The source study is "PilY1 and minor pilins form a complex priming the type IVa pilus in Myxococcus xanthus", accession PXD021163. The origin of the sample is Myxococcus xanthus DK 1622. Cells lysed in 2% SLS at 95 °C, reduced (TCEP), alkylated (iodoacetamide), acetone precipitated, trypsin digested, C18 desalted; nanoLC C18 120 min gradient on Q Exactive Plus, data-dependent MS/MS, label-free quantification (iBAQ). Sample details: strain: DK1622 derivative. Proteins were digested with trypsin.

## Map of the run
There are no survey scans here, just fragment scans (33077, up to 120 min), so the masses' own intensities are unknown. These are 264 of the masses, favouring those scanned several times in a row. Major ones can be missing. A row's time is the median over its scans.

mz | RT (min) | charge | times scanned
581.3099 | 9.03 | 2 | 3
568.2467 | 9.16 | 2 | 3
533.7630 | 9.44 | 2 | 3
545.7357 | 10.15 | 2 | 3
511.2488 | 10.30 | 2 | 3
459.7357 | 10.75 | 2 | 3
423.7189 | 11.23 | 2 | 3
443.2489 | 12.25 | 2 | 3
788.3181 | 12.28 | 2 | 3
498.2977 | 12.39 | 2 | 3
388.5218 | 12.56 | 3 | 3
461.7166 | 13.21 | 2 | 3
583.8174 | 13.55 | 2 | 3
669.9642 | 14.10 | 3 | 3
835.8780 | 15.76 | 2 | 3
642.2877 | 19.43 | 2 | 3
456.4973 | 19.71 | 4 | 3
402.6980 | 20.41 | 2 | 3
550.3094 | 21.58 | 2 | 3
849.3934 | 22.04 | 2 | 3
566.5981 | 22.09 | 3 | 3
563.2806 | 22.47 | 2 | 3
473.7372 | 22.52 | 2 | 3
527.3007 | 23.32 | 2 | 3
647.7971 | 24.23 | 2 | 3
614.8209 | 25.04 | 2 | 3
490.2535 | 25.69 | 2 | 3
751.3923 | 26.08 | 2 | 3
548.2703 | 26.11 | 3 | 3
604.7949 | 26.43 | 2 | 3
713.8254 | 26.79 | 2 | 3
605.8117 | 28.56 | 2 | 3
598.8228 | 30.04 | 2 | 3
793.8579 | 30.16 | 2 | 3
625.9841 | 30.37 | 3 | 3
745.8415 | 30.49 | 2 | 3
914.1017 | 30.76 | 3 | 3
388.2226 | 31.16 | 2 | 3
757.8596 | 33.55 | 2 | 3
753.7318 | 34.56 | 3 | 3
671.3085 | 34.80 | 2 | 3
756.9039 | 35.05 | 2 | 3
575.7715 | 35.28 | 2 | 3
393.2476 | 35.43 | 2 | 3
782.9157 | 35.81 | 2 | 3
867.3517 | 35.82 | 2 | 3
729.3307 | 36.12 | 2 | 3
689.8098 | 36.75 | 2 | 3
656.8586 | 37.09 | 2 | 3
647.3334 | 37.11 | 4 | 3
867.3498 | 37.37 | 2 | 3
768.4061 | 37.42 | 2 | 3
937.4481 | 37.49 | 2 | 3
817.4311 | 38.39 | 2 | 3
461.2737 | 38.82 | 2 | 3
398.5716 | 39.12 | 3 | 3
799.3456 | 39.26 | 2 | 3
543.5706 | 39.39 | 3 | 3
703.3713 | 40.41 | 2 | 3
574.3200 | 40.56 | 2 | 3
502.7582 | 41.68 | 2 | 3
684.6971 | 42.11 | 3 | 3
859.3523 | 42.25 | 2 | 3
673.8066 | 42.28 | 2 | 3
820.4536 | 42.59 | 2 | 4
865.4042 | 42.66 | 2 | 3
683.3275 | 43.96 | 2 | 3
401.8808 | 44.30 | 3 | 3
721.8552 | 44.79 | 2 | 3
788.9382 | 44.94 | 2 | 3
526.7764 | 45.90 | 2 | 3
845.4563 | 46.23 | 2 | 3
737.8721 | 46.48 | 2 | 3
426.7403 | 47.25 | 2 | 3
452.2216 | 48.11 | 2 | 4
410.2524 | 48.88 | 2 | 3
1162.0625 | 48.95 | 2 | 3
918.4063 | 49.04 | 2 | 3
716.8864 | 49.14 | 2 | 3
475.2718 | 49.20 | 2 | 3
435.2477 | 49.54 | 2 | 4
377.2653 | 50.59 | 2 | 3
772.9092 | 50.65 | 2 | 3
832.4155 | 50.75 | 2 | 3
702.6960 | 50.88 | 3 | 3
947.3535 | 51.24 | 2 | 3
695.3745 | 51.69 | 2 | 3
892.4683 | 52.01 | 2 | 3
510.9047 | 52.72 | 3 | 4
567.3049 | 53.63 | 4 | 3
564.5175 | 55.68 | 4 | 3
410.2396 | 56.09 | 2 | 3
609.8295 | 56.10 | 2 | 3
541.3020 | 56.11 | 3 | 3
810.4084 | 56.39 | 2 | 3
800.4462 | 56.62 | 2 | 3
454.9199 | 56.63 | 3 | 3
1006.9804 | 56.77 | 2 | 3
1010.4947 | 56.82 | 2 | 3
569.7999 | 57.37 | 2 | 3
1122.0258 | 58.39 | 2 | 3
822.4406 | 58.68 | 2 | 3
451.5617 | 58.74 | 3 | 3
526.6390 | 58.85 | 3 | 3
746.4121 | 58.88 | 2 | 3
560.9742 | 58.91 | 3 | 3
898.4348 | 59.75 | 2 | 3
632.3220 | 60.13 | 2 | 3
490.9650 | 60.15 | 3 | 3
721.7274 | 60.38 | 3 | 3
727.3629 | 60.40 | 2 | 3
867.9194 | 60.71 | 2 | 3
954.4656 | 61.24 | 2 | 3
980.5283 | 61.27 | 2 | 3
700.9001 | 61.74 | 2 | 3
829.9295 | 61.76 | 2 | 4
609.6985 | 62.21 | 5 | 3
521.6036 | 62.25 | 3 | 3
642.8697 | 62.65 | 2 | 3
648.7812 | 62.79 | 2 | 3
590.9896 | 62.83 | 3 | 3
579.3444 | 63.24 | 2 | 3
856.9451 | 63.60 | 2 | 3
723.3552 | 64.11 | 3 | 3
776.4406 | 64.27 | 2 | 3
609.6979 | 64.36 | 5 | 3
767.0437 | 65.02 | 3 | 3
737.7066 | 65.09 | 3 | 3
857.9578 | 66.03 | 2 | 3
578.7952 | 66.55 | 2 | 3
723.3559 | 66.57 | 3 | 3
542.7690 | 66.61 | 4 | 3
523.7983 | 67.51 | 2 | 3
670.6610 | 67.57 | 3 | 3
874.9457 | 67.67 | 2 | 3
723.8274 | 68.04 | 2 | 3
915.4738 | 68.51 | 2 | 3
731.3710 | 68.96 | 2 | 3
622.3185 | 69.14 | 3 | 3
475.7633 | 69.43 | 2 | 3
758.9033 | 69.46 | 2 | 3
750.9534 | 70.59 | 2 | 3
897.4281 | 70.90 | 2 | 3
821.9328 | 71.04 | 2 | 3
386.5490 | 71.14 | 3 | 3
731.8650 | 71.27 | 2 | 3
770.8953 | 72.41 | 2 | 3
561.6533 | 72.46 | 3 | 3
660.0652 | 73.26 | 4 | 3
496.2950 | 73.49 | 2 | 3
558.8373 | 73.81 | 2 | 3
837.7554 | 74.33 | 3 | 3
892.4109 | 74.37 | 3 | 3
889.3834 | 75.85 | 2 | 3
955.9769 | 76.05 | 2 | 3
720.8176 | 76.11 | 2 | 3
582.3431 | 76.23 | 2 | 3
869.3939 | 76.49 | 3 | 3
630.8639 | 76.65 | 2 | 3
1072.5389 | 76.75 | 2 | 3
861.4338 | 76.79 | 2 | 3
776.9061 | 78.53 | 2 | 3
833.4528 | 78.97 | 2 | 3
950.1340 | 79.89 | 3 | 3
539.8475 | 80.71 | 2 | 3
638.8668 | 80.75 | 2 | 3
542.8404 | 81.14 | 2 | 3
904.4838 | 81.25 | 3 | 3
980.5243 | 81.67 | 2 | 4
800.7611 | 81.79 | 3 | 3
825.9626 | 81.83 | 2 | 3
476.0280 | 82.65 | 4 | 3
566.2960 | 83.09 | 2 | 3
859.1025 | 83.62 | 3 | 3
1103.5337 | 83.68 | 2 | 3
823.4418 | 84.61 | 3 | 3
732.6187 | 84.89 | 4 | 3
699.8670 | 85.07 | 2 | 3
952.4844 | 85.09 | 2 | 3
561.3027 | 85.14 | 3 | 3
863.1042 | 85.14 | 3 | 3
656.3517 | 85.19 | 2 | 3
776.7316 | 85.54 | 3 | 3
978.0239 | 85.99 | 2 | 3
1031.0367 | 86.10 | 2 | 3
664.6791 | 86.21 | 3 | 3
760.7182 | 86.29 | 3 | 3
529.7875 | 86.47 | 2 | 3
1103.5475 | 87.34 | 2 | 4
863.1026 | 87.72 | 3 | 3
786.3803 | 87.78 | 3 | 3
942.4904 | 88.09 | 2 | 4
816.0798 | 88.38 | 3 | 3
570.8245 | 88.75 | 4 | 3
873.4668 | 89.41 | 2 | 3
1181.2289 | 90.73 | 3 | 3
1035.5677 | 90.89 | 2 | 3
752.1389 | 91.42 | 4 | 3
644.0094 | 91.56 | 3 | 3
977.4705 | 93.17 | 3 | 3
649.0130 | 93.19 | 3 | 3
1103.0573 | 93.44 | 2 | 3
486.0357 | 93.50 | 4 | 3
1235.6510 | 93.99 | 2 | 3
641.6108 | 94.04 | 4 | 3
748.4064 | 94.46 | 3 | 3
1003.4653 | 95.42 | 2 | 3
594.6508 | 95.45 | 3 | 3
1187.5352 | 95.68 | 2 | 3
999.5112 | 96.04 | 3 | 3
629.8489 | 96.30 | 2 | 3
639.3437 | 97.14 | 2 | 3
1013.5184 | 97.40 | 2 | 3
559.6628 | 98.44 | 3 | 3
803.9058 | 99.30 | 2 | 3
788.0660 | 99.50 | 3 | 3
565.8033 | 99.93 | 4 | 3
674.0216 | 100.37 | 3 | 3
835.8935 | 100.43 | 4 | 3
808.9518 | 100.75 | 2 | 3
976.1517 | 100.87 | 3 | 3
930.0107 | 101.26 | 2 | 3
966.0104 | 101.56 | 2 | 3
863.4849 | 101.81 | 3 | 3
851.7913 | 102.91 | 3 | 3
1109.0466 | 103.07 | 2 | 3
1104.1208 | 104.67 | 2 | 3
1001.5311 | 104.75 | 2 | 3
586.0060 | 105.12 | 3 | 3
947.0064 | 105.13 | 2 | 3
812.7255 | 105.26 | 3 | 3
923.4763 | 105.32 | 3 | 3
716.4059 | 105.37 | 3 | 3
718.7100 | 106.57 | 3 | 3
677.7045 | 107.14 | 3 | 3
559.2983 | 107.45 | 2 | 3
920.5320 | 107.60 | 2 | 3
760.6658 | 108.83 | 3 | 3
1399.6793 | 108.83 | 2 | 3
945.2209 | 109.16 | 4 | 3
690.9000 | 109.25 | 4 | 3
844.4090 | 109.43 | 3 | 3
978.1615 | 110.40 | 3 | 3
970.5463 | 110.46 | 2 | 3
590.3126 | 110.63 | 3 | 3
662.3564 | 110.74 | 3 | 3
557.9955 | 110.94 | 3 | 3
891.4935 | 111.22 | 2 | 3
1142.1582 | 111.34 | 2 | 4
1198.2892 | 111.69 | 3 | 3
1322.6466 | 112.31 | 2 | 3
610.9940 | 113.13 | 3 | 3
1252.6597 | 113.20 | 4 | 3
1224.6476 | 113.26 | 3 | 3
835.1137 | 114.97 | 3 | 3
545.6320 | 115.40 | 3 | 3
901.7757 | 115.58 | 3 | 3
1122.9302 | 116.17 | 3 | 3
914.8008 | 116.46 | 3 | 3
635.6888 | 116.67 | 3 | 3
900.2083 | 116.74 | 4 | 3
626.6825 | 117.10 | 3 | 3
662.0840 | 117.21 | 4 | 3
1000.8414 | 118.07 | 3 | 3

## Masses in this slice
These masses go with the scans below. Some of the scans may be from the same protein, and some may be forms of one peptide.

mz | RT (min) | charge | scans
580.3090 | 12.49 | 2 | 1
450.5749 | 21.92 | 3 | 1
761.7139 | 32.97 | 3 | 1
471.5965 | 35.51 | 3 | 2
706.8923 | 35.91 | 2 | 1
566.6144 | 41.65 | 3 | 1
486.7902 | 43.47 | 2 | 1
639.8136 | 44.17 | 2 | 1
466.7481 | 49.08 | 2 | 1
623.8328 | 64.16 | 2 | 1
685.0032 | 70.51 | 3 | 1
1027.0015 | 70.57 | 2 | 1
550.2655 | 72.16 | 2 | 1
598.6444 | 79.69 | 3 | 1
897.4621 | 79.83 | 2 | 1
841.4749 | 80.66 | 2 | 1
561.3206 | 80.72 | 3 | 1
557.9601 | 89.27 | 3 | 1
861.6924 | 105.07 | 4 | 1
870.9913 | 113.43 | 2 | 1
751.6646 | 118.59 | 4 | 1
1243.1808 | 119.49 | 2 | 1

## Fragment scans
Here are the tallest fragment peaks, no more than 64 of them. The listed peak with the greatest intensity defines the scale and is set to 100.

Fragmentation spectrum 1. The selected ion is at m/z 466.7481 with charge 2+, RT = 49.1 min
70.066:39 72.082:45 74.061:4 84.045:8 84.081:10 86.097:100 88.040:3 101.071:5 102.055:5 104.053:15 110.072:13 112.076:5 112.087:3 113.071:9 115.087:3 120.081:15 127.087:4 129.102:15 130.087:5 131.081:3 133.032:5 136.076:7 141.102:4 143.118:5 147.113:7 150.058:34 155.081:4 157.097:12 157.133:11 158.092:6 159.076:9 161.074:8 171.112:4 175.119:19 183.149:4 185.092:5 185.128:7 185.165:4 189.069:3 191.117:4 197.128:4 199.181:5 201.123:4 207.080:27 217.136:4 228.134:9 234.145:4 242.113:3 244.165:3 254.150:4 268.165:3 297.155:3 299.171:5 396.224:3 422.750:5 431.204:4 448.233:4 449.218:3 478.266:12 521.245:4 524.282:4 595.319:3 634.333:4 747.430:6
Peaks accounted for: y1 +M = 150.058 | y2 +G = 207.080 | b2 +VQ = 228.134 | b3 +A = 299.171 | y2-H2O = 189.069 | b6-H2O = 524.282 | b7-H2O = 595.319 | LG-CO internal = 143.118 | AL-CO internal = 157.133 | LG internal = 171.112 | AL internal = 185.128 | imm. V = 72.082 | imm. T = 74.061 | imm. Q-NH3 = 84.045 | imm. L/I = 86.097 | imm. Q = 101.071 | imm. M = 104.053
Putative peptide: VQAAATALGM - 90%

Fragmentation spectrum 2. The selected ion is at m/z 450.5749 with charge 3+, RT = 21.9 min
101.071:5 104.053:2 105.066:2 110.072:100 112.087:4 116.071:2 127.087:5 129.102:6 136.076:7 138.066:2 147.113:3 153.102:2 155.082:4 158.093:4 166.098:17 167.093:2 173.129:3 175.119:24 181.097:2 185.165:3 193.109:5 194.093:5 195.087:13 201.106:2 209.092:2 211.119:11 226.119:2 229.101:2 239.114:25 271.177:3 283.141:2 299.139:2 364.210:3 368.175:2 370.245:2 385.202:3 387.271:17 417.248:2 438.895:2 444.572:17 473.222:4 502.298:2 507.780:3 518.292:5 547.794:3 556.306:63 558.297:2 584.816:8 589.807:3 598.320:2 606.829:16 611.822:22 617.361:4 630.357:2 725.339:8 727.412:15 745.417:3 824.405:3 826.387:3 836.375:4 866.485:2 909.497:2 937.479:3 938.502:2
Peaks accounted for: y1 +R = 175.119 | y3 +VL = 387.271 | y4 +D = 502.298 | y6 +GA = 630.357 | y7 +P = 727.412 | y7 2+ = 364.210 | y9 2+ +MR = 507.780 | y10 2+ +P = 556.306 | y11 2+ +T = 606.829 | b2 +HT = 239.114 | y1-NH3 = 158.093 | y2-NH3 = 271.177 | y3-NH3 = 370.245 | y8-NH3 = 866.485 | y10-NH3 2+ = 547.794 | y11-NH3 2+ = 598.320 | b9-H2O 2+ = 473.222 | a2 = 211.119 | precursor-H2O 3+ = 444.572 | PG-CO internal = 127.087 | PG internal = 155.082 | PM-CO internal = 201.106 | PGA internal = 226.119 | PM internal = 229.101 | PMR internal = 385.202 | imm. M = 104.053 | imm. H = 110.072 | imm. R-NH3 = 112.087
Putative peptide: HTPMRPGADVLR - 99%

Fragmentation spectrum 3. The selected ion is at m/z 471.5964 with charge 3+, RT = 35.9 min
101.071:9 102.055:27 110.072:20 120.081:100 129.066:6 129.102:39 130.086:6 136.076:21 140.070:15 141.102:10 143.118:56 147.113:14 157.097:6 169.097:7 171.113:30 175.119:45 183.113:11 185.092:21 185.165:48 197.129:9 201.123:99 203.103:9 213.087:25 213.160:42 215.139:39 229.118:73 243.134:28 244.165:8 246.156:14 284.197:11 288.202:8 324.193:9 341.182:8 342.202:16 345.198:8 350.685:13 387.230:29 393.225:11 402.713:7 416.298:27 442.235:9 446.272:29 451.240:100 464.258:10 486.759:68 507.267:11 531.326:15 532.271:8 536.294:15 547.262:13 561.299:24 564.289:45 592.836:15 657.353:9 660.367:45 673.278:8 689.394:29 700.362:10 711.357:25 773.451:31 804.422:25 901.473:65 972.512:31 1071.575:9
Peaks accounted for: y1 +R = 175.119 | y2 +L = 288.202 | y4 +GT = 446.272 | y5 +D = 561.299 | y6 +K = 689.394 | y6 2+ = 345.198 | y7 +D = 804.422 | y7 2+ = 402.713 | y8 +P = 901.473 | y8 2+ = 451.240 | y9 +A = 972.512 | y9 2+ = 486.759 | y10 +V = 1071.575 | y10 2+ = 536.294 | y11 2+ +I = 592.836 | y12 2+ +E = 657.353 | b2 +VE = 229.118 | b3 +I = 342.202 | y8-H2O 2+ = 442.235 | b3-H2O = 324.193 | a2 = 201.123 | AP-CO internal = 141.102 | VA-CO internal = 143.118 | AP internal = 169.097 | VA internal = 171.113 | PD-CO internal = 185.092 | IV-CO internal = 185.165 | TL-H2O internal = 197.129 | PD internal = 213.087 | IV internal = 213.160 | TL internal = 215.139 | EI internal = 243.134 | IVA internal = 284.197 | PDK internal = 341.182 | imm. E = 102.055
Putative peptide: VEIVAPDKDGTLR - 99%

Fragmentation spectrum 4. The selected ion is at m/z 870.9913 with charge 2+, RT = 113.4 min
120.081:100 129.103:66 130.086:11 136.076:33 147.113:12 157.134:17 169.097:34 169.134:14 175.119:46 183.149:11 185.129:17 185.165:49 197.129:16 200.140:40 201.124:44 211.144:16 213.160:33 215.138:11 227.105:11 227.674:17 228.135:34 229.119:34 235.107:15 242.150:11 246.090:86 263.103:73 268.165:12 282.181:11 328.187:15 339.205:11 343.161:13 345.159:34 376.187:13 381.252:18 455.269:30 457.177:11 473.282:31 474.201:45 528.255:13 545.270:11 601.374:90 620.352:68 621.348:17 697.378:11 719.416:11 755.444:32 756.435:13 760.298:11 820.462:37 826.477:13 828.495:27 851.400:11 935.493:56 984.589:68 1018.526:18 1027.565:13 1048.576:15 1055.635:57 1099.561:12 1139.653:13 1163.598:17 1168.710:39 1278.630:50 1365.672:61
Peaks accounted for: y1 +K = 147.113 | y5 = 601.374 | y7 +NL = 828.495 | y9 +GV = 984.589 | y10 +A = 1055.635 | y11 +L = 1168.710 | b2 +MN = 246.090 | b3 +V = 345.159 | b4 +E = 474.201 | y1-H2O = 129.103 | y1-NH3 = 130.086 | b4-NH3 = 457.177 | AGV internal = 228.135 | LAG internal = 242.150 | VEV internal = 328.187 | NVE internal = 343.161 | LPML internal = 455.269
Putative peptide: MNVEVLAGVNLPMLLK - 99%

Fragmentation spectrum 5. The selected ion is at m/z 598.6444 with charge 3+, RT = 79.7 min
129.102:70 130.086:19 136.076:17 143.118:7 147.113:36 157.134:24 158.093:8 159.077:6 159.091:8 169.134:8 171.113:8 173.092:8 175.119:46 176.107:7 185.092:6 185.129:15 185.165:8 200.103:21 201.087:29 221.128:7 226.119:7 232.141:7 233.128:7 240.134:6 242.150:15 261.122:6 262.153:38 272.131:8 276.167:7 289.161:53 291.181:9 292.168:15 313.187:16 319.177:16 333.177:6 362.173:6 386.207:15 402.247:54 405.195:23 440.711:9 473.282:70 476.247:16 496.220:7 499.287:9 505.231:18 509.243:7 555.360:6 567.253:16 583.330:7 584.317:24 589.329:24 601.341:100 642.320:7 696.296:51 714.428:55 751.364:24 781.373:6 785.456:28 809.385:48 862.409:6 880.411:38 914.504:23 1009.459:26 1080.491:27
Peaks accounted for: y1 +R = 175.119 | y2 +G = 232.141 | y3 +G = 289.161 | y4 +L = 402.247 | y5 +A = 473.282 | y6 +Q = 601.341 | y7 +I = 714.428 | y8 +A = 785.456 | y9 +E = 914.504 | b2 +EA = 201.087 | b5 +HSA = 496.220 | b6 +A = 567.253 | b7 +E = 696.296 | b8 +L = 809.385 | b8 2+ = 405.195 | b9 +A = 880.411 | b9 2+ = 440.711 | b10 +E = 1009.459 | b10 2+ = 505.231 | b11 +A = 1080.491 | y1-NH3 = 158.093 | y3-NH3 = 272.131 | y6-NH3 = 584.317 | b9-H2O = 862.409 | a2 = 173.092 | LG-CO internal = 143.118 | LA-CO internal = 157.134 | SA internal = 159.077 | LG internal = 171.113 | LA internal = 185.129 | QA internal = 200.103 | IQ internal = 242.150 | AIQ internal = 313.187
Putative peptide: EAHSAAELAEAIQALGGR - 99%

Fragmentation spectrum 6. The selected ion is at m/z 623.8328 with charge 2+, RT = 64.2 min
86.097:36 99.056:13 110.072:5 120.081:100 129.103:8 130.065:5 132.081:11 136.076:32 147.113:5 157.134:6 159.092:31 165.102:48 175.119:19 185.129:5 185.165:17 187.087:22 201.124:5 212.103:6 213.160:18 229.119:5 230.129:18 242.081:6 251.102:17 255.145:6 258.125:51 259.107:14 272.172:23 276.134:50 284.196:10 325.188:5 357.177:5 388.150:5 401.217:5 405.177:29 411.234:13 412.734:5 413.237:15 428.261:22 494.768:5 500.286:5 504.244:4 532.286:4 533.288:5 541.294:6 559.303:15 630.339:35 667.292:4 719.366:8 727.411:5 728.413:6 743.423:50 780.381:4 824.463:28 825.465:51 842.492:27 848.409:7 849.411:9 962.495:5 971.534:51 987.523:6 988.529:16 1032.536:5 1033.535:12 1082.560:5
Peaks accounted for: y1 +R = 175.119 | y4 +PGV = 428.261 | y5 +M = 559.303 | y6 +A = 630.339 | y7 +L = 743.423 | y8 +V = 842.492 | y9 +E = 971.534 | b2 +FQ = 276.134 | b3 +E = 405.177 | b4 +V = 504.244 | y4-NH3 = 411.234 | y8-NH3 = 825.465 | y8-NH3 2+ = 413.237 | y10-NH3 = 1082.560 | y10-H2O 2+ = 541.294 | b2-H2O = 258.125 | b2-NH3 = 259.107 | b3-NH3 = 388.150 | LA-CO internal = 157.134 | LA internal = 185.129 | VL-CO internal = 185.165 | EV-CO internal = 201.124 | VL internal = 213.160 | EV internal = 229.119 | VLA internal = 284.196 | QEV internal = 357.177 | imm. L/I = 86.097 | imm. F = 120.081
Putative peptide: FQEVLAMPGVR - 99%

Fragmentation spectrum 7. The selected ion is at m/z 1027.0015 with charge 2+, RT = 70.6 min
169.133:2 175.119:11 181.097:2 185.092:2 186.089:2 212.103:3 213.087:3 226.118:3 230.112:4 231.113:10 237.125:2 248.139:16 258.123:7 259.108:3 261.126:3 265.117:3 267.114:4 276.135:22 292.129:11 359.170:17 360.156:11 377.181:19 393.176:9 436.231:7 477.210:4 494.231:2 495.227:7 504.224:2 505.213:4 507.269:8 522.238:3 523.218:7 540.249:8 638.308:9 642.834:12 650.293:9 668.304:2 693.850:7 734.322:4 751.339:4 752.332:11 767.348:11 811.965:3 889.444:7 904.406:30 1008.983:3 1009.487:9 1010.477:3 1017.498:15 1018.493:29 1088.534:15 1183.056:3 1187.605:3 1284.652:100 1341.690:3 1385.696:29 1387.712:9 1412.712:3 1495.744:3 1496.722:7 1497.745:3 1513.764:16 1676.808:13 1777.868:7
Peaks accounted for: y1 +R = 175.119 | y4 +GGF = 436.231 | y5 +A = 507.269 | y6 +M = 638.308 | y7 +E = 767.348 | y8 +H = 904.406 | y9 +L = 1017.498 | y10 +A = 1088.534 | y11 +V = 1187.605 | y12 +P = 1284.652 | y12 2+ = 642.834 | y13 +T = 1385.696 | y14 +Q = 1513.764 | y15 +Y = 1676.808 | y16 +T = 1777.868 | y16 2+ = 889.444 | b2 +QF = 276.135 | b3 +T = 377.181 | b4 +Y = 540.249 | b5 +Q = 668.304 | y14-H2O = 1495.744 | y14-NH3 = 1496.722 | b2-H2O = 258.123 | b2-NH3 = 259.108 | b3-H2O = 359.170 | b3-NH3 = 360.156 | b4-H2O = 522.238 | b4-NH3 = 523.218 | b5-H2O = 650.293 | b6-H2O = 751.339 | b6-NH3 = 752.332 | a2 = 248.139 | precursor-NH3 2+ = 1018.493 | AGG internal = 186.089 | QT-H2O internal = 212.103 | QT internal = 230.112 | TY-CO internal = 237.125 | TY internal = 265.117 | YQ internal = 292.129 | TYQ internal = 393.176
Putative peptide: QFTYQTPVALHEMAGGFR - 99%

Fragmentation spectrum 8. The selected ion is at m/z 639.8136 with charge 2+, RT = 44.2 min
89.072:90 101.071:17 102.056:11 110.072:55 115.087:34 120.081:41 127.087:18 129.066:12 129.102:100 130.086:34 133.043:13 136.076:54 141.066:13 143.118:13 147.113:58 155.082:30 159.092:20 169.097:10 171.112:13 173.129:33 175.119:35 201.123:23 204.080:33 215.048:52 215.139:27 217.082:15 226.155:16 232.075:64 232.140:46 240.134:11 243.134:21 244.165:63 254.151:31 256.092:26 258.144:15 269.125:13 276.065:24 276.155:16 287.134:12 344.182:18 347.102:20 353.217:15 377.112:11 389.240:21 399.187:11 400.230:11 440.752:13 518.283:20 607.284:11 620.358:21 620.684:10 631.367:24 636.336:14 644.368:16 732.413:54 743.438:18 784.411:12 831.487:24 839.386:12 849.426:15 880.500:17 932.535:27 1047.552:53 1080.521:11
Peaks accounted for: y1 +K = 147.113 | y2 +E = 276.155 | y3 +I = 389.240 | y4 +E = 518.283 | y5 +L = 631.367 | y6 +T = 732.413 | y7 +V = 831.487 | y8 +T = 932.535 | y9 +D = 1047.552 | b2 +AC[Carbamidomethyl] = 232.075 | b3 +D = 347.102 | y1-H2O = 129.102 | y1-NH3 = 130.086 | y2-H2O = 258.144 | a2 = 204.080 | TLE internal = 344.182 | C[Carbamidomethyl]DT internal = 377.112 | imm. E = 102.056 | imm. C(cam) = 133.043
Putative peptide: AC[Carbamidomethyl]DTVTLEIEK - 99%

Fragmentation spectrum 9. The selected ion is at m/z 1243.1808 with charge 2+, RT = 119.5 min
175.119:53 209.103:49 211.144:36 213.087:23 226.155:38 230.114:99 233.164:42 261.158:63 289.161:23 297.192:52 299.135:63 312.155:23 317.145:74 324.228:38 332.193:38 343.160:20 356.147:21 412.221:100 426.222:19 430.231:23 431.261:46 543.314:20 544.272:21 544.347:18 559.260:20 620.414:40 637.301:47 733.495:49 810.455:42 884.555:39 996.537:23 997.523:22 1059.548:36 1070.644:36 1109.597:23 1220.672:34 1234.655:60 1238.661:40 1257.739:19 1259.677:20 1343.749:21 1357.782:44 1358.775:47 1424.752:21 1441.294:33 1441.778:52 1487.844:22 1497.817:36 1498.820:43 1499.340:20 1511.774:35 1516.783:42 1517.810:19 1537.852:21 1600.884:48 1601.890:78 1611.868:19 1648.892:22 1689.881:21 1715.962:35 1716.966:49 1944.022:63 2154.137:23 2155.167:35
Peaks accounted for: y2 +NK = 261.158 | y3 +A = 332.193 | y4 +V = 431.261 | y5 +I = 544.347 | y8 +LNL = 884.555 | y10 +SV = 1070.644 | y13 +TSV = 1357.782 | y15 +NE = 1600.884 | b2 +TQ = 230.114 | b3 +S = 317.145 | b4 +L = 430.231 | b5 +I = 543.314 | b20 = 2154.137 | b2-NH3 = 213.087 | b3-H2O = 299.135 | b4-H2O = 412.221 | precursor-NH3 2+ = 1234.655 | IND internal = 343.160 | y13 isotope = 1358.775 | y15 isotope = 1601.890
Putative peptide: TQSLINDINETSVSVLNLIVANK - 99%

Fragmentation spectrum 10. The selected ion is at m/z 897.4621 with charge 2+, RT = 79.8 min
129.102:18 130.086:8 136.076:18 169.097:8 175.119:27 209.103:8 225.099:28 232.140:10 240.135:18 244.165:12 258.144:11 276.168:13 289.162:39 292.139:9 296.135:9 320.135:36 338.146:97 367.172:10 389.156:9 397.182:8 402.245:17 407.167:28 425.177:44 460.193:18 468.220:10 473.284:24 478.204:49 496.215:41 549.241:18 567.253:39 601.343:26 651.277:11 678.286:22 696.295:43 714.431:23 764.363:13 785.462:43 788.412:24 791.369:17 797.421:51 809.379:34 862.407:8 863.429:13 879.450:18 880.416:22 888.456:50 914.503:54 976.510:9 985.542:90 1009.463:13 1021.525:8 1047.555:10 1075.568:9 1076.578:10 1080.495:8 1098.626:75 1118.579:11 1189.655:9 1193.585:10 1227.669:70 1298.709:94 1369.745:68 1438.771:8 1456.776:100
The same neutral mass as scan 5, at another charge and at about the same time. Recurring here: that scan's y2, y3, y4, y5, y6, y7, y8 and y9.
Peaks accounted for: y1 +R = 175.119 | y2 +G = 232.140 | y3 +G = 289.162 | y4 +L = 402.245 | y5 +A = 473.284 | y6 +Q = 601.343 | y7 +I = 714.431 | y8 +A = 785.462 | y9 +E = 914.503 | y10 +A = 985.542 | y11 +L = 1098.626 | y12 +E = 1227.669 | y13 +A = 1298.709 | y14 +A = 1369.745 | y15 +S = 1456.776 | y16 2+ +H = 797.421 | b3 +EAH = 338.146 | b4 +S = 425.177 | b5 +A = 496.215 | b6 +A = 567.253 | b7 +E = 696.295 | b8 +L = 809.379 | b9 +A = 880.416 | b10 +E = 1009.463 | b11 +A = 1080.495 | b12 +I = 1193.585 | y15-H2O = 1438.771 | y16-H2O 2+ = 788.412 | b3-H2O = 320.135 | b4-H2O = 407.167 | b5-H2O = 478.204 | b6-H2O = 549.241 | b7-H2O = 678.286 | b8-H2O = 791.369 | b9-H2O = 862.407 | a4 = 397.182 | a5 = 468.220 | precursor-H2O 2+ = 888.456 | AH internal = 209.103 | HS internal = 225.099 | AHS internal = 296.135 | AHSA internal = 367.172
Putative peptide: EAHSAAELAEAIQALGGR - 99%

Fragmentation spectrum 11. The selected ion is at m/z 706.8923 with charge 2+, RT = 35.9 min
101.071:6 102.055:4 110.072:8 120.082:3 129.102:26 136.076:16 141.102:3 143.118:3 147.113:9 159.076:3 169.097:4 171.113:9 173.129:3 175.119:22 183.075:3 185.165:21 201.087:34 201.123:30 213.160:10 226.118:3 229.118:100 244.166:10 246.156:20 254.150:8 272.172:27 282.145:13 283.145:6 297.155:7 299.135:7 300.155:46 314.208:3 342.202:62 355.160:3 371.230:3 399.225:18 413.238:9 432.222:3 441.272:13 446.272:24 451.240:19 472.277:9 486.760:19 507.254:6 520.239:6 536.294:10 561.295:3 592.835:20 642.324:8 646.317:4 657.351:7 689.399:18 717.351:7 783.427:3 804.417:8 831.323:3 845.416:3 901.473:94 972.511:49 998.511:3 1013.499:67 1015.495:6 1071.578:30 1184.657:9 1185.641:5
The same neutral mass as scan 3, in a different charge state and at about the same time. Shared peaks include that scan's y8, y8 2+, y9, y9 2+, y10, y10 2+, y11 2+ and y12 2+.
Peaks accounted for: y1 +R = 175.119 | y4 +GTL = 446.272 | y5 +D = 561.295 | y6 +K = 689.399 | y7 +D = 804.417 | y8 +P = 901.473 | y8 2+ = 451.240 | y9 +A = 972.511 | y9 2+ = 486.760 | y10 +V = 1071.578 | y10 2+ = 536.294 | y11 +I = 1184.657 | y11 2+ = 592.835 | y12 2+ +E = 657.351 | b2 +VE = 229.118 | b3 +I = 342.202 | b4 +V = 441.272 | a2 = 201.123 | a3 = 314.208 | AP-CO internal = 141.102 | VA-CO internal = 143.118 | GT internal = 159.076 | AP internal = 169.097 | VA internal = 171.113 | IV-CO internal = 185.165 | IV internal = 213.160 | EIVA internal = 413.238 | imm. E = 102.055
Putative peptide: VEIVAPDKDGTLR - 99%

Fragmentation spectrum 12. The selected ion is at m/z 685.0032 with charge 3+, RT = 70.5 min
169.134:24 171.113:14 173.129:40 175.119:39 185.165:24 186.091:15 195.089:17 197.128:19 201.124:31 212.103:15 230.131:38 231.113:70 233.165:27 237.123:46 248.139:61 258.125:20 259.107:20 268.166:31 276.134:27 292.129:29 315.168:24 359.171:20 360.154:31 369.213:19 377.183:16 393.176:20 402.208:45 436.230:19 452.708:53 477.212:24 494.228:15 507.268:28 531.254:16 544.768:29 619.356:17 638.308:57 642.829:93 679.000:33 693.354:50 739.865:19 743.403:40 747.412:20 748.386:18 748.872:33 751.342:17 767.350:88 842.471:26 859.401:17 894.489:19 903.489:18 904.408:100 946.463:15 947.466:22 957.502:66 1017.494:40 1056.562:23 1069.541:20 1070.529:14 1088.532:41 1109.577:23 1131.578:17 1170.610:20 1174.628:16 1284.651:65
The same neutral mass as scan 7, at another charge and at about the same time. Recurring here: that scan's y5, y6, y7, y8, y9, y10, y12 and y12 2+.
Peaks accounted for: y1 +R = 175.119 | y4 +GGF = 436.230 | y5 +A = 507.268 | y6 +M = 638.308 | y7 +E = 767.350 | y8 +H = 904.408 | y8 2+ = 452.708 | y9 +L = 1017.494 | y10 +A = 1088.532 | y10 2+ = 544.768 | y12 +PV = 1284.651 | y12 2+ = 642.829 | y13 2+ +T = 693.354 | b2 +QF = 276.134 | b3 +T = 377.183 | y10-H2O = 1070.529 | y14-NH3 2+ = 748.872 | b2-H2O = 258.125 | b2-NH3 = 259.107 | b3-H2O = 359.171 | b3-NH3 = 360.154 | b6-H2O = 751.342 | b8-H2O = 947.466 | b10-H2O = 1131.578 | a2 = 248.139 | precursor-H2O 3+ = 679.000 | PV-CO internal = 169.134 | VA internal = 171.113 | PV internal = 197.128 | PVA internal = 268.166 | YQ internal = 292.129 | TPVA internal = 369.213 | TYQ internal = 393.176 | TYQT internal = 494.228
Putative peptide: QFTYQTPVALHEMAGGFR - 99%

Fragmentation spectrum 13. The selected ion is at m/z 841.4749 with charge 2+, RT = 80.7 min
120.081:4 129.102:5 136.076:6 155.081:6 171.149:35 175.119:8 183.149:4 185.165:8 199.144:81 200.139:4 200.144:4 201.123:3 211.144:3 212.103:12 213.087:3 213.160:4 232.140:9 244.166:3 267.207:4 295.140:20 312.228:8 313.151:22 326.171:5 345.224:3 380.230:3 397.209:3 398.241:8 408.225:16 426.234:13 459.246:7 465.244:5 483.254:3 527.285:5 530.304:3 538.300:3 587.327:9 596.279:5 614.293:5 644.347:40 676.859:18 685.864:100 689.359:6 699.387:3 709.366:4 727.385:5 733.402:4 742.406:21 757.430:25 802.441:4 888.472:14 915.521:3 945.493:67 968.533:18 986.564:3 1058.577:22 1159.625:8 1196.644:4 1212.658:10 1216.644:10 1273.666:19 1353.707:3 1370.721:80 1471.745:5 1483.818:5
Peaks accounted for: y1 +R = 175.119 | y2 +G = 232.140 | y3 +L = 345.224 | y5 +GQ = 530.304 | y6 +G = 587.327 | y7 +G = 644.347 | y8 +L = 757.430 | y9 +M = 888.472 | y10 +G = 945.493 | y11 +I = 1058.577 | y12 +T = 1159.625 | y13 +G = 1216.644 | y14 +G = 1273.666 | y15 +P = 1370.721 | y15 2+ = 685.864 | y16 2+ +L = 742.406 | b2 +VV = 199.144 | b3 +L = 312.228 | y15-H2O 2+ = 676.859 | y16-H2O 2+ = 733.402 | a2 = 171.149 | PG internal = 155.081 | LP-CO internal = 183.149 | LP internal = 211.144 | PGG internal = 212.103 | PGGT internal = 313.151 | PGGTI internal = 426.234 | PGGTIG internal = 483.254
Putative peptide: VVLPGGTIGMLGGGQLGR - 99%
Probably co-isolated: LVGDSPEALLSLDAAGR (2+), giving b2 = 213.160 | y7 = 689.359 | y8 = 802.441 | y9 = 915.521 | y10 = 986.564 | y12 = 1212.658 | y15 = 1471.745

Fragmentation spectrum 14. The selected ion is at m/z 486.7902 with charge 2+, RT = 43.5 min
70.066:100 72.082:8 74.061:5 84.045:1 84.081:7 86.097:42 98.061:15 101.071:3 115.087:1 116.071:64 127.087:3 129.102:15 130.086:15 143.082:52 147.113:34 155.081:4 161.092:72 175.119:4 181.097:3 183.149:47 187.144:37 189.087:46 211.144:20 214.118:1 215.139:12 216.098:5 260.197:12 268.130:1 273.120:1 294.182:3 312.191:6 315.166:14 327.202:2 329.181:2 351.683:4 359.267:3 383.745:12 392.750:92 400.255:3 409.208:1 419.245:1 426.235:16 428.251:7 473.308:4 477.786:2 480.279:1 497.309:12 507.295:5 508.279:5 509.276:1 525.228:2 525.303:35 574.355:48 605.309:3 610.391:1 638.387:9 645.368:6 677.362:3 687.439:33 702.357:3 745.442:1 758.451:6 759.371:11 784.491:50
Peaks accounted for: y1 +K = 147.113 | y2 +I = 260.197 | y3 +V = 359.267 | y4 +N = 473.308 | y5 +T = 574.355 | y6 +L = 687.439 | y7 +P = 784.491 | y7 2+ = 392.750 | b2 +ST = 189.087 | y1-H2O = 129.102 | y1-NH3 = 130.086 | y7-H2O 2+ = 383.745 | b3-H2O = 268.130 | a2 = 161.092 | precursor-H2O 2+ = 477.786 | PL-CO internal = 183.149 | LT-CO internal = 187.144 | PL internal = 211.144 | NV internal = 214.118 | LT internal = 215.139 | TN internal = 216.098 | TPL-H2O internal = 294.182 | TPL internal = 312.191 | TNV internal = 315.166 | NVI internal = 327.202 | LTN internal = 329.181 | PLTN internal = 426.235 | LTNV internal = 428.251 | PLTNV internal = 525.303 | PLTNVI internal = 638.387 | imm. P = 70.066 | imm. V = 72.082 | imm. T = 74.061 | imm. K-NH3 = 84.081 | imm. L/I = 86.097
Putative peptide: STPLTNVIK - 99%

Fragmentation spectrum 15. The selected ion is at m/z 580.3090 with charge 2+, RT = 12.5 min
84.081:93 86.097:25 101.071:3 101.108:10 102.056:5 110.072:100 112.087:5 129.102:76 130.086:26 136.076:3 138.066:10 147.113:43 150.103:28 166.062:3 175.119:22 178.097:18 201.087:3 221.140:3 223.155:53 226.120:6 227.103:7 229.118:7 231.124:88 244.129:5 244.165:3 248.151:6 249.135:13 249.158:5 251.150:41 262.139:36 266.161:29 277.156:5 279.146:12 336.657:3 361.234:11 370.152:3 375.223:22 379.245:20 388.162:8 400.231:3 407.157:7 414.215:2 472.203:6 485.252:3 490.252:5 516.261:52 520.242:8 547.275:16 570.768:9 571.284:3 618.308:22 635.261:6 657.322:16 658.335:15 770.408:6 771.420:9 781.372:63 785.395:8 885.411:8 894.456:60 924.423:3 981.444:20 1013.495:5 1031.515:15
Peaks accounted for: y1 +K = 147.113 | y2 +D = 262.139 | y3 +L = 375.223 | y4 +D = 490.252 | y5 +G = 547.275 | y6 +A = 618.308 | y7 +Y = 781.372 | y8 +I = 894.456 | y9 +H = 1031.515 | y9 2+ = 516.261 | b2 +KH = 266.161 | b3 +I = 379.245 | b7 = 785.395 | b9 +LD = 1013.495 | y1-H2O = 129.102 | y1-NH3 = 130.086 | y2-H2O = 244.129 | b2-H2O = 248.151 | b2-NH3 = 249.135 | b3-H2O = 361.234 | a1 = 101.108 | HI-CO internal = 223.155 | DL internal = 229.118 | IY-CO internal = 249.158 | HI internal = 251.150 | IY internal = 277.156 | YAGD internal = 407.157 | HIY internal = 414.215 | HIYA internal = 485.252 | imm. K-NH3 = 84.081 | imm. L/I = 86.097 | imm. H = 110.072 | imm. Y = 136.076
Putative peptide: KHIYAGDLDK - 99%

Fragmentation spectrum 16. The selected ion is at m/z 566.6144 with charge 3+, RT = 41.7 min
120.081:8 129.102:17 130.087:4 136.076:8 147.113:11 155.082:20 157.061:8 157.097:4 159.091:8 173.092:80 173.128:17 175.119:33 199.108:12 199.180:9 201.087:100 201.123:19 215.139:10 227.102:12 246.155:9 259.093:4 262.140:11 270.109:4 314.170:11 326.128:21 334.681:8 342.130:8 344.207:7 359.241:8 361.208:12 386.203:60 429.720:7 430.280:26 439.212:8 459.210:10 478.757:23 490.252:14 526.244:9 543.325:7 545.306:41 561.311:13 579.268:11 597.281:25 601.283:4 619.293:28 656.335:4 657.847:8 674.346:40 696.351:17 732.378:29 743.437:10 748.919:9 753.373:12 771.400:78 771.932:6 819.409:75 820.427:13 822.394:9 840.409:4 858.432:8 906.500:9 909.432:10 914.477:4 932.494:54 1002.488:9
Peaks accounted for: y1 +R = 175.119 | y2 +A = 246.155 | y3 +L = 359.241 | y4 +A = 430.280 | y5 +D = 545.306 | y6 +E = 674.346 | y7 +P = 771.400 | y7 2+ = 386.203 | y8 +S = 858.432 | y8 2+ = 429.720 | y10 +GS = 1002.488 | b3 +MGH = 326.128 | b4 +L = 439.212 | b5 +S = 526.244 | b6 +A = 597.281 | b7 +V = 696.351 | b8 +G = 753.373 | b9 +S = 840.409 | y6-H2O = 656.335 | b6-H2O = 579.268 | b9-H2O = 822.394 | b10-H2O = 909.432 | PED internal = 342.130
Putative peptide: MGHLSAVGSSPEDALAR - 99%
Probably co-isolated: AELSIEEVDK (2+), giving y1 = 147.113 | b2 = 201.087 | y2 = 262.140 | b3 = 314.170 | y3 = 361.208 | y4 = 490.252 | y5 = 619.293 | y6 = 732.378 | y7 = 819.409 | y8 = 932.494

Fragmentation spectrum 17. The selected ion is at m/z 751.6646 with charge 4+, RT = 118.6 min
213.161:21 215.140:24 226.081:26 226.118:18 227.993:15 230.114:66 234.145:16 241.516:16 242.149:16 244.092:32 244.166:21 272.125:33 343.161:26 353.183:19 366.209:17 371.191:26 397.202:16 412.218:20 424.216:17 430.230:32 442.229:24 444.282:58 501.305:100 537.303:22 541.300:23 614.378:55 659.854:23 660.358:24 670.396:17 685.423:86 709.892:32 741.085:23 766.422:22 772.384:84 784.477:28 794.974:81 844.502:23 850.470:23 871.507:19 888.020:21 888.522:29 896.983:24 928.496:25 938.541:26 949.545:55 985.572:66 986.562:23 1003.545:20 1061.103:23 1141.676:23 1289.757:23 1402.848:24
Relative to scan 9, this peptide measures about 518.28 Da heavier. Shared peaks include that scan's b2 and b4. Shifted by that mass: that scan's y3 to 850.470 (y7 here), y4 to 949.545 (y8 here), y8 to 1402.848 (y12 here).
Peaks accounted for: y4 = 537.303 | y7 +ANK = 850.470 | y8 +V = 949.545 | y11 +NLI = 1289.757 | y12 +L = 1402.848 | y13 3+ +V = 501.305 | y14 2+ +S = 794.974 | y15 2+ +V = 844.502 | y16 2+ +S = 888.020 | y17 2+ +T = 938.541 | b2 +TQ = 230.114 | b4 +SL = 430.230 | b7 +IND = 772.384 | b4-H2O = 412.218 | IND internal = 343.161 | y16 2+ isotope = 888.522
Putative peptide: TQSLINDINETSVSVLNLIVANKDKFK - 99%

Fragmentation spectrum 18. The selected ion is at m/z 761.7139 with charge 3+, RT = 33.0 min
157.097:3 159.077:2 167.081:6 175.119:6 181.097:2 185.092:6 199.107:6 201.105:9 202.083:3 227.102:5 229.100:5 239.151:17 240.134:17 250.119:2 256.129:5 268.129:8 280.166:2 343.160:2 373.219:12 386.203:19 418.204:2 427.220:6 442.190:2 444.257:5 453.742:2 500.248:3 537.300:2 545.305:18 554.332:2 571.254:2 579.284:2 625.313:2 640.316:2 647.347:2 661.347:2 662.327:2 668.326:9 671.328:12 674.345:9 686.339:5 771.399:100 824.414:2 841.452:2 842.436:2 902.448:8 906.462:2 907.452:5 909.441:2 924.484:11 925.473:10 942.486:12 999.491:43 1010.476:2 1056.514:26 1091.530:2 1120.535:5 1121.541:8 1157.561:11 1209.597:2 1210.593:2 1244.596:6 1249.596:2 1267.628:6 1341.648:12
Peaks accounted for: y1 +R = 175.119 | y3 +PT = 373.219 | y4 +A = 444.257 | y5 +T = 545.305 | y6 +E = 674.345 | y7 +P = 771.399 | y7 2+ = 386.203 | y8 +M = 902.448 | y9 +P = 999.491 | y9 2+ = 500.248 | y10 +G = 1056.514 | y11 +T = 1157.561 | y11 2+ = 579.284 | y12 +S = 1244.596 | y13 +P = 1341.648 | y13 2+ = 671.328 | b5 = 554.332 | b9 = 942.486 | y13-H2O 2+ = 662.327 | b2-H2O = 239.151 | b2-NH3 = 240.134 | b5-NH3 = 537.300 | b8-NH3 = 824.414 | b9-H2O = 924.484 | b12-NH3 = 1210.593 | PS-CO internal = 157.097 | TG internal = 159.077 | PS-H2O internal = 167.081 | PT-H2O internal = 181.097 | PS internal = 185.092 | PT internal = 199.107 | PM-CO internal = 201.105 | PE internal = 227.102 | PM internal = 229.100 | GTP internal = 256.129 | GTPS internal = 343.160 | PTVE internal = 427.220 | PSTGPM internal = 571.254
Putative peptide: QKPTVETGTPSTGPMPETAPTR - 99%

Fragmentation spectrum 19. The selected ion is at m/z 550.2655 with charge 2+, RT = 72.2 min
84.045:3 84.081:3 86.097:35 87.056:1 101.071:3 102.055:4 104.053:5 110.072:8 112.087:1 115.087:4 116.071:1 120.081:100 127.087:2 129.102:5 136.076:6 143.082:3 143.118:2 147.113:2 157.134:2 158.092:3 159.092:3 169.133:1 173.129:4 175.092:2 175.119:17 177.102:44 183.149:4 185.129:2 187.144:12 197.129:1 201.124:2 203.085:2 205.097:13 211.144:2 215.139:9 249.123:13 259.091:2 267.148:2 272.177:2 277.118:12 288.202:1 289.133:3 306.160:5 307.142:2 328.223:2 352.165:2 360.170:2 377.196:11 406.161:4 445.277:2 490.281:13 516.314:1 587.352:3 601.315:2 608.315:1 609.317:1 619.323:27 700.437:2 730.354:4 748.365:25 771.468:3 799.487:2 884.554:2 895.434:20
Peaks accounted for: y1 +R = 175.119 | y2 +M = 306.160 | y3 +A = 377.196 | y4 +I = 490.281 | y5 +E = 619.323 | y6 +E = 748.365 | y7 +F = 895.434 | b2 +GF = 205.097 | b3 +F = 352.165 | y1-NH3 = 158.092 | y2-NH3 = 289.133 | y3-NH3 = 360.170 | y5-H2O = 601.315 | y6-H2O = 730.354 | a2 = 177.102 | IA-CO internal = 157.134 | AM-CO internal = 175.092 | IA internal = 185.129 | AM internal = 203.085 | FE-CO internal = 249.123 | EE internal = 259.091 | FE internal = 277.118 | FEE internal = 406.161 | imm. E-H2O = 84.045 | imm. L/I = 86.097 | imm. E = 102.055 | imm. M = 104.053 | imm. R-NH3 = 112.087 | imm. F = 120.081
Putative peptide: GFFEEIAMR - 99%
Probably co-isolated: TLLAIAAGLQK (2+), giving y1 = 147.113 | b2 = 215.139 | b3 = 328.223 | y4 = 445.277 | y5 = 516.314 | y6 = 587.352 | y7 = 700.437 | y8 = 771.468 | y9 = 884.554

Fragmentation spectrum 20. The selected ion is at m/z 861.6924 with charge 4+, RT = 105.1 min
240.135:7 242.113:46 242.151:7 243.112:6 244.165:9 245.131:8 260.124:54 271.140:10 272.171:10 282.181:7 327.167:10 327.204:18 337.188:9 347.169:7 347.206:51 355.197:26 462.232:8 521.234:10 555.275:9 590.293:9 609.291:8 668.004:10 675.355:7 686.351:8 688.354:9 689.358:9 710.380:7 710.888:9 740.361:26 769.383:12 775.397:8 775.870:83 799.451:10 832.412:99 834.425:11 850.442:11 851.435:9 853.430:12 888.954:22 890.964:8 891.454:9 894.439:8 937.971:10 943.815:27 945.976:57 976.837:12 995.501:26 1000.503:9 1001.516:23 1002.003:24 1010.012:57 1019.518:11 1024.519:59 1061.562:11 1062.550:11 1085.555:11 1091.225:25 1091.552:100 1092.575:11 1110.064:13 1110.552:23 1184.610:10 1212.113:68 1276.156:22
Peaks accounted for: y3 +TAR = 347.206 | y4 +D = 462.232 | y10 2+ = 609.291 | y12 2+ +YV = 740.361 | y13 2+ +A = 775.870 | y14 2+ +L = 832.412 | y14 3+ = 555.275 | y15 2+ +L = 888.954 | y16 2+ +N = 945.976 | y17 2+ +Q = 1010.012 | y19 2+ +TV = 1110.064 | y21 2+ +GF = 1212.113 | y22 2+ +K = 1276.156 | y26 3+ = 995.501 | y27 3+ +S = 1024.519 | y29 3+ +SL = 1091.225 | b3 +TAS = 260.124 | b16 2+ = 834.425 | b17 2+ +L = 890.964 | b3-H2O = 242.113 | b4-H2O = 355.197 | GVN internal = 271.140
Putative peptide: TASLSGVNYKGFTVQNLLAYVHERFGEDTAR - 99%

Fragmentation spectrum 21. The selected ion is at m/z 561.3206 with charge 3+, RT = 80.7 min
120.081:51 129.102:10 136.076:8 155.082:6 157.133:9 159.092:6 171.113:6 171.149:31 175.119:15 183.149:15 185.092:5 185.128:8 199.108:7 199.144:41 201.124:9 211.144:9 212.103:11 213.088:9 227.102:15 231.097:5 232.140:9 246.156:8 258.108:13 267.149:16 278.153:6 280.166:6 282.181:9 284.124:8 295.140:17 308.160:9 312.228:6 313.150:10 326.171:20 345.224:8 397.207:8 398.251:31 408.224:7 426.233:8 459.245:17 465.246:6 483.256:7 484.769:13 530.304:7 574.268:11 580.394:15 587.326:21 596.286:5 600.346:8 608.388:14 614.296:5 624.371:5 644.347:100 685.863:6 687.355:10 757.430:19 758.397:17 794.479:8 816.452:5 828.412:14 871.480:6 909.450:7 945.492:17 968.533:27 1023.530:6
Same neutral mass as scan 13, in a different charge state and at about the same time. The peaks in common include that scan's y2, y3, y5, y6, y7, y8, y10 and y15 2+.
Peaks accounted for: y1 +R = 175.119 | y2 +G = 232.140 | y3 +L = 345.224 | y5 +GQ = 530.304 | y6 +G = 587.326 | y7 +G = 644.347 | y8 +L = 757.430 | y10 +GM = 945.492 | y15 2+ = 685.863 | b2 +VV = 199.144 | b3 +L = 312.228 | b7 = 624.371 | b9 +IG = 794.479 | a2 = 171.149 | PGG internal = 212.103 | PGGT internal = 313.150 | PGGTI internal = 426.233 | PGGTIG internal = 483.256
Putative peptide: VVLPGGTIGMLGGGQLGR - 99%
Probably co-isolated: ETLAADIPLAIDHFR (3+), giving b2 = 231.097 | y3 = 459.245 | y5 = 687.355 | y6 = 758.397 | y7 = 871.480 | y8 = 968.533

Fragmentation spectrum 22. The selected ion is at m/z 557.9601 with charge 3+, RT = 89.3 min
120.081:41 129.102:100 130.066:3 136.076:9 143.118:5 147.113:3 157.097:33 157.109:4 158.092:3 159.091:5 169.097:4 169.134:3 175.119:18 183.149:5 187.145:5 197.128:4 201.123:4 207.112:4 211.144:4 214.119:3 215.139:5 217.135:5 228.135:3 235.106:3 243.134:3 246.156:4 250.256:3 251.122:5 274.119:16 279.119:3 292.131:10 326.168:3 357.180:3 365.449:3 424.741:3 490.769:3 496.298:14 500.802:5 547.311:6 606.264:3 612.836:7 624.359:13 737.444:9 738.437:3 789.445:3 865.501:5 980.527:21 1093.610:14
Peaks accounted for: y1 +R = 175.119 | y2 +A = 246.156 | y4 +HL = 496.298 | y5 +Q = 624.359 | y6 +L = 737.444 | y7 +Q = 865.501 | y8 +D = 980.527 | y8 2+ = 490.769 | y9 +L = 1093.610 | y9 2+ = 547.311 | y10 2+ +M = 612.836 | b2 +GV = 157.097 | b3 +G = 214.119 | y1-H2O = 157.109 | y1-NH3 = 158.092 | y7-NH3 2+ = 424.741 | a2 = 129.102 | SF-CO internal = 207.112 | SF internal = 235.106 | FM-CO internal = 251.122 | GSF-H2O internal = 274.119 | FM internal = 279.119 | GSF internal = 292.131 | LDQ internal = 357.180 | imm. F = 120.081
Putative peptide: GVGSFMLDQLQHLAR - 99%

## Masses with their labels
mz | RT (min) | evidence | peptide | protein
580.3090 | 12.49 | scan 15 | KHIYAGDLDK | MotA/TolQ/ExbB proton channel family protein (Q1CX94)
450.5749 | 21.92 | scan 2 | HTPMRPGADVLR | purK
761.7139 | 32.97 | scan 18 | QKPTVETGTPSTGPMPETAPTR | Acetyltransferase, GNAT family (Q1CZ60)
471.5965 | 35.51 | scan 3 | VEIVAPDKDGTLR | DUF2378 family protein (Q1DEJ7)
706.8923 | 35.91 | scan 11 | VEIVAPDKDGTLR | DUF2378 family protein (Q1DEJ7)
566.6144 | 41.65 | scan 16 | MGHLSAVGSSPEDALAR | purK
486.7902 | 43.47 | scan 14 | STPLTNVIK | MotA/TolQ/ExbB proton channel family protein (Q1CX94)
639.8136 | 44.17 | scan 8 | AC[Carbamidomethyl]DTVTLEIEK | purK
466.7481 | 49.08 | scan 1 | VQAAATALGM | purK
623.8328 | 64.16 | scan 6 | FQEVLAMPGVR | purK
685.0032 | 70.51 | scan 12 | QFTYQTPVALHEMAGGFR | DUF2378 family protein (Q1DEJ7)
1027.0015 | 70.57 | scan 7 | QFTYQTPVALHEMAGGFR | DUF2378 family protein (Q1DEJ7)
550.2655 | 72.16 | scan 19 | GFFEEIAMR | MotA/TolQ/ExbB proton channel family protein (Q1CX94)
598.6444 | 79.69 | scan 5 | EAHSAAELAEAIQALGGR | purK
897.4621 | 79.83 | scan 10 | EAHSAAELAEAIQALGGR | purK
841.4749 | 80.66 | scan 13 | VVLPGGTIGMLGGGQLGR | purK
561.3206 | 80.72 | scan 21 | VVLPGGTIGMLGGGQLGR | purK
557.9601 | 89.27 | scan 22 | GVGSFMLDQLQHLAR | Acetyltransferase, GNAT family (Q1CZ60)
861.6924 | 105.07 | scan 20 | TASLSGVNYKGFTVQNLLAYVHERFGEDTAR | DUF2378 family protein (Q1DEJ7)
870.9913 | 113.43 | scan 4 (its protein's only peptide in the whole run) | MNVEVLAGVNLPMLLK | PTS system, mannose/fructose/sorbose family, IIA component (Q1CY66) (rests on one peptide)
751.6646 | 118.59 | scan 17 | TQSLINDINETSVSVLNLIVANKDKFK | MotA/TolQ/ExbB proton channel family protein (Q1CX94)
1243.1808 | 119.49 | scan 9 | TQSLINDINETSVSVLNLIVANK | MotA/TolQ/ExbB proton channel family protein (Q1CX94)

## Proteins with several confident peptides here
- Scans 1, 2, 5, 6, 8, 10, 13, 16 and 21: 7 peptides of N5-carboxyaminoimidazole ribonucleotide synthase (purK, Q1D9C0). These scans cover residues 5-22, 70-80, 92-103, 127-144, 329-339 and 354-380 of its 380 residues.
- Scans 3, 7, 11, 12 and 20: 3 peptides of DUF2378 family protein (MXAN_0658, Q1DEJ7). These scans cover residues 2-32, 141-158 and 171-183 of its 189 residues.
- Scans 9, 14, 15, 17 and 19: 5 peptides of MotA/TolQ/ExbB proton channel family protein (MXAN_6862, Q1CX94). These scans cover residues 21-29, 75-84, 94-102 and 207-233 of its 245 residues.
- Scans 18 and 22: 2 peptides of Acetyltransferase, GNAT family (MXAN_6182, Q1CZ60). These scans cover residues 120-134 and 190-211 of its 227 residues.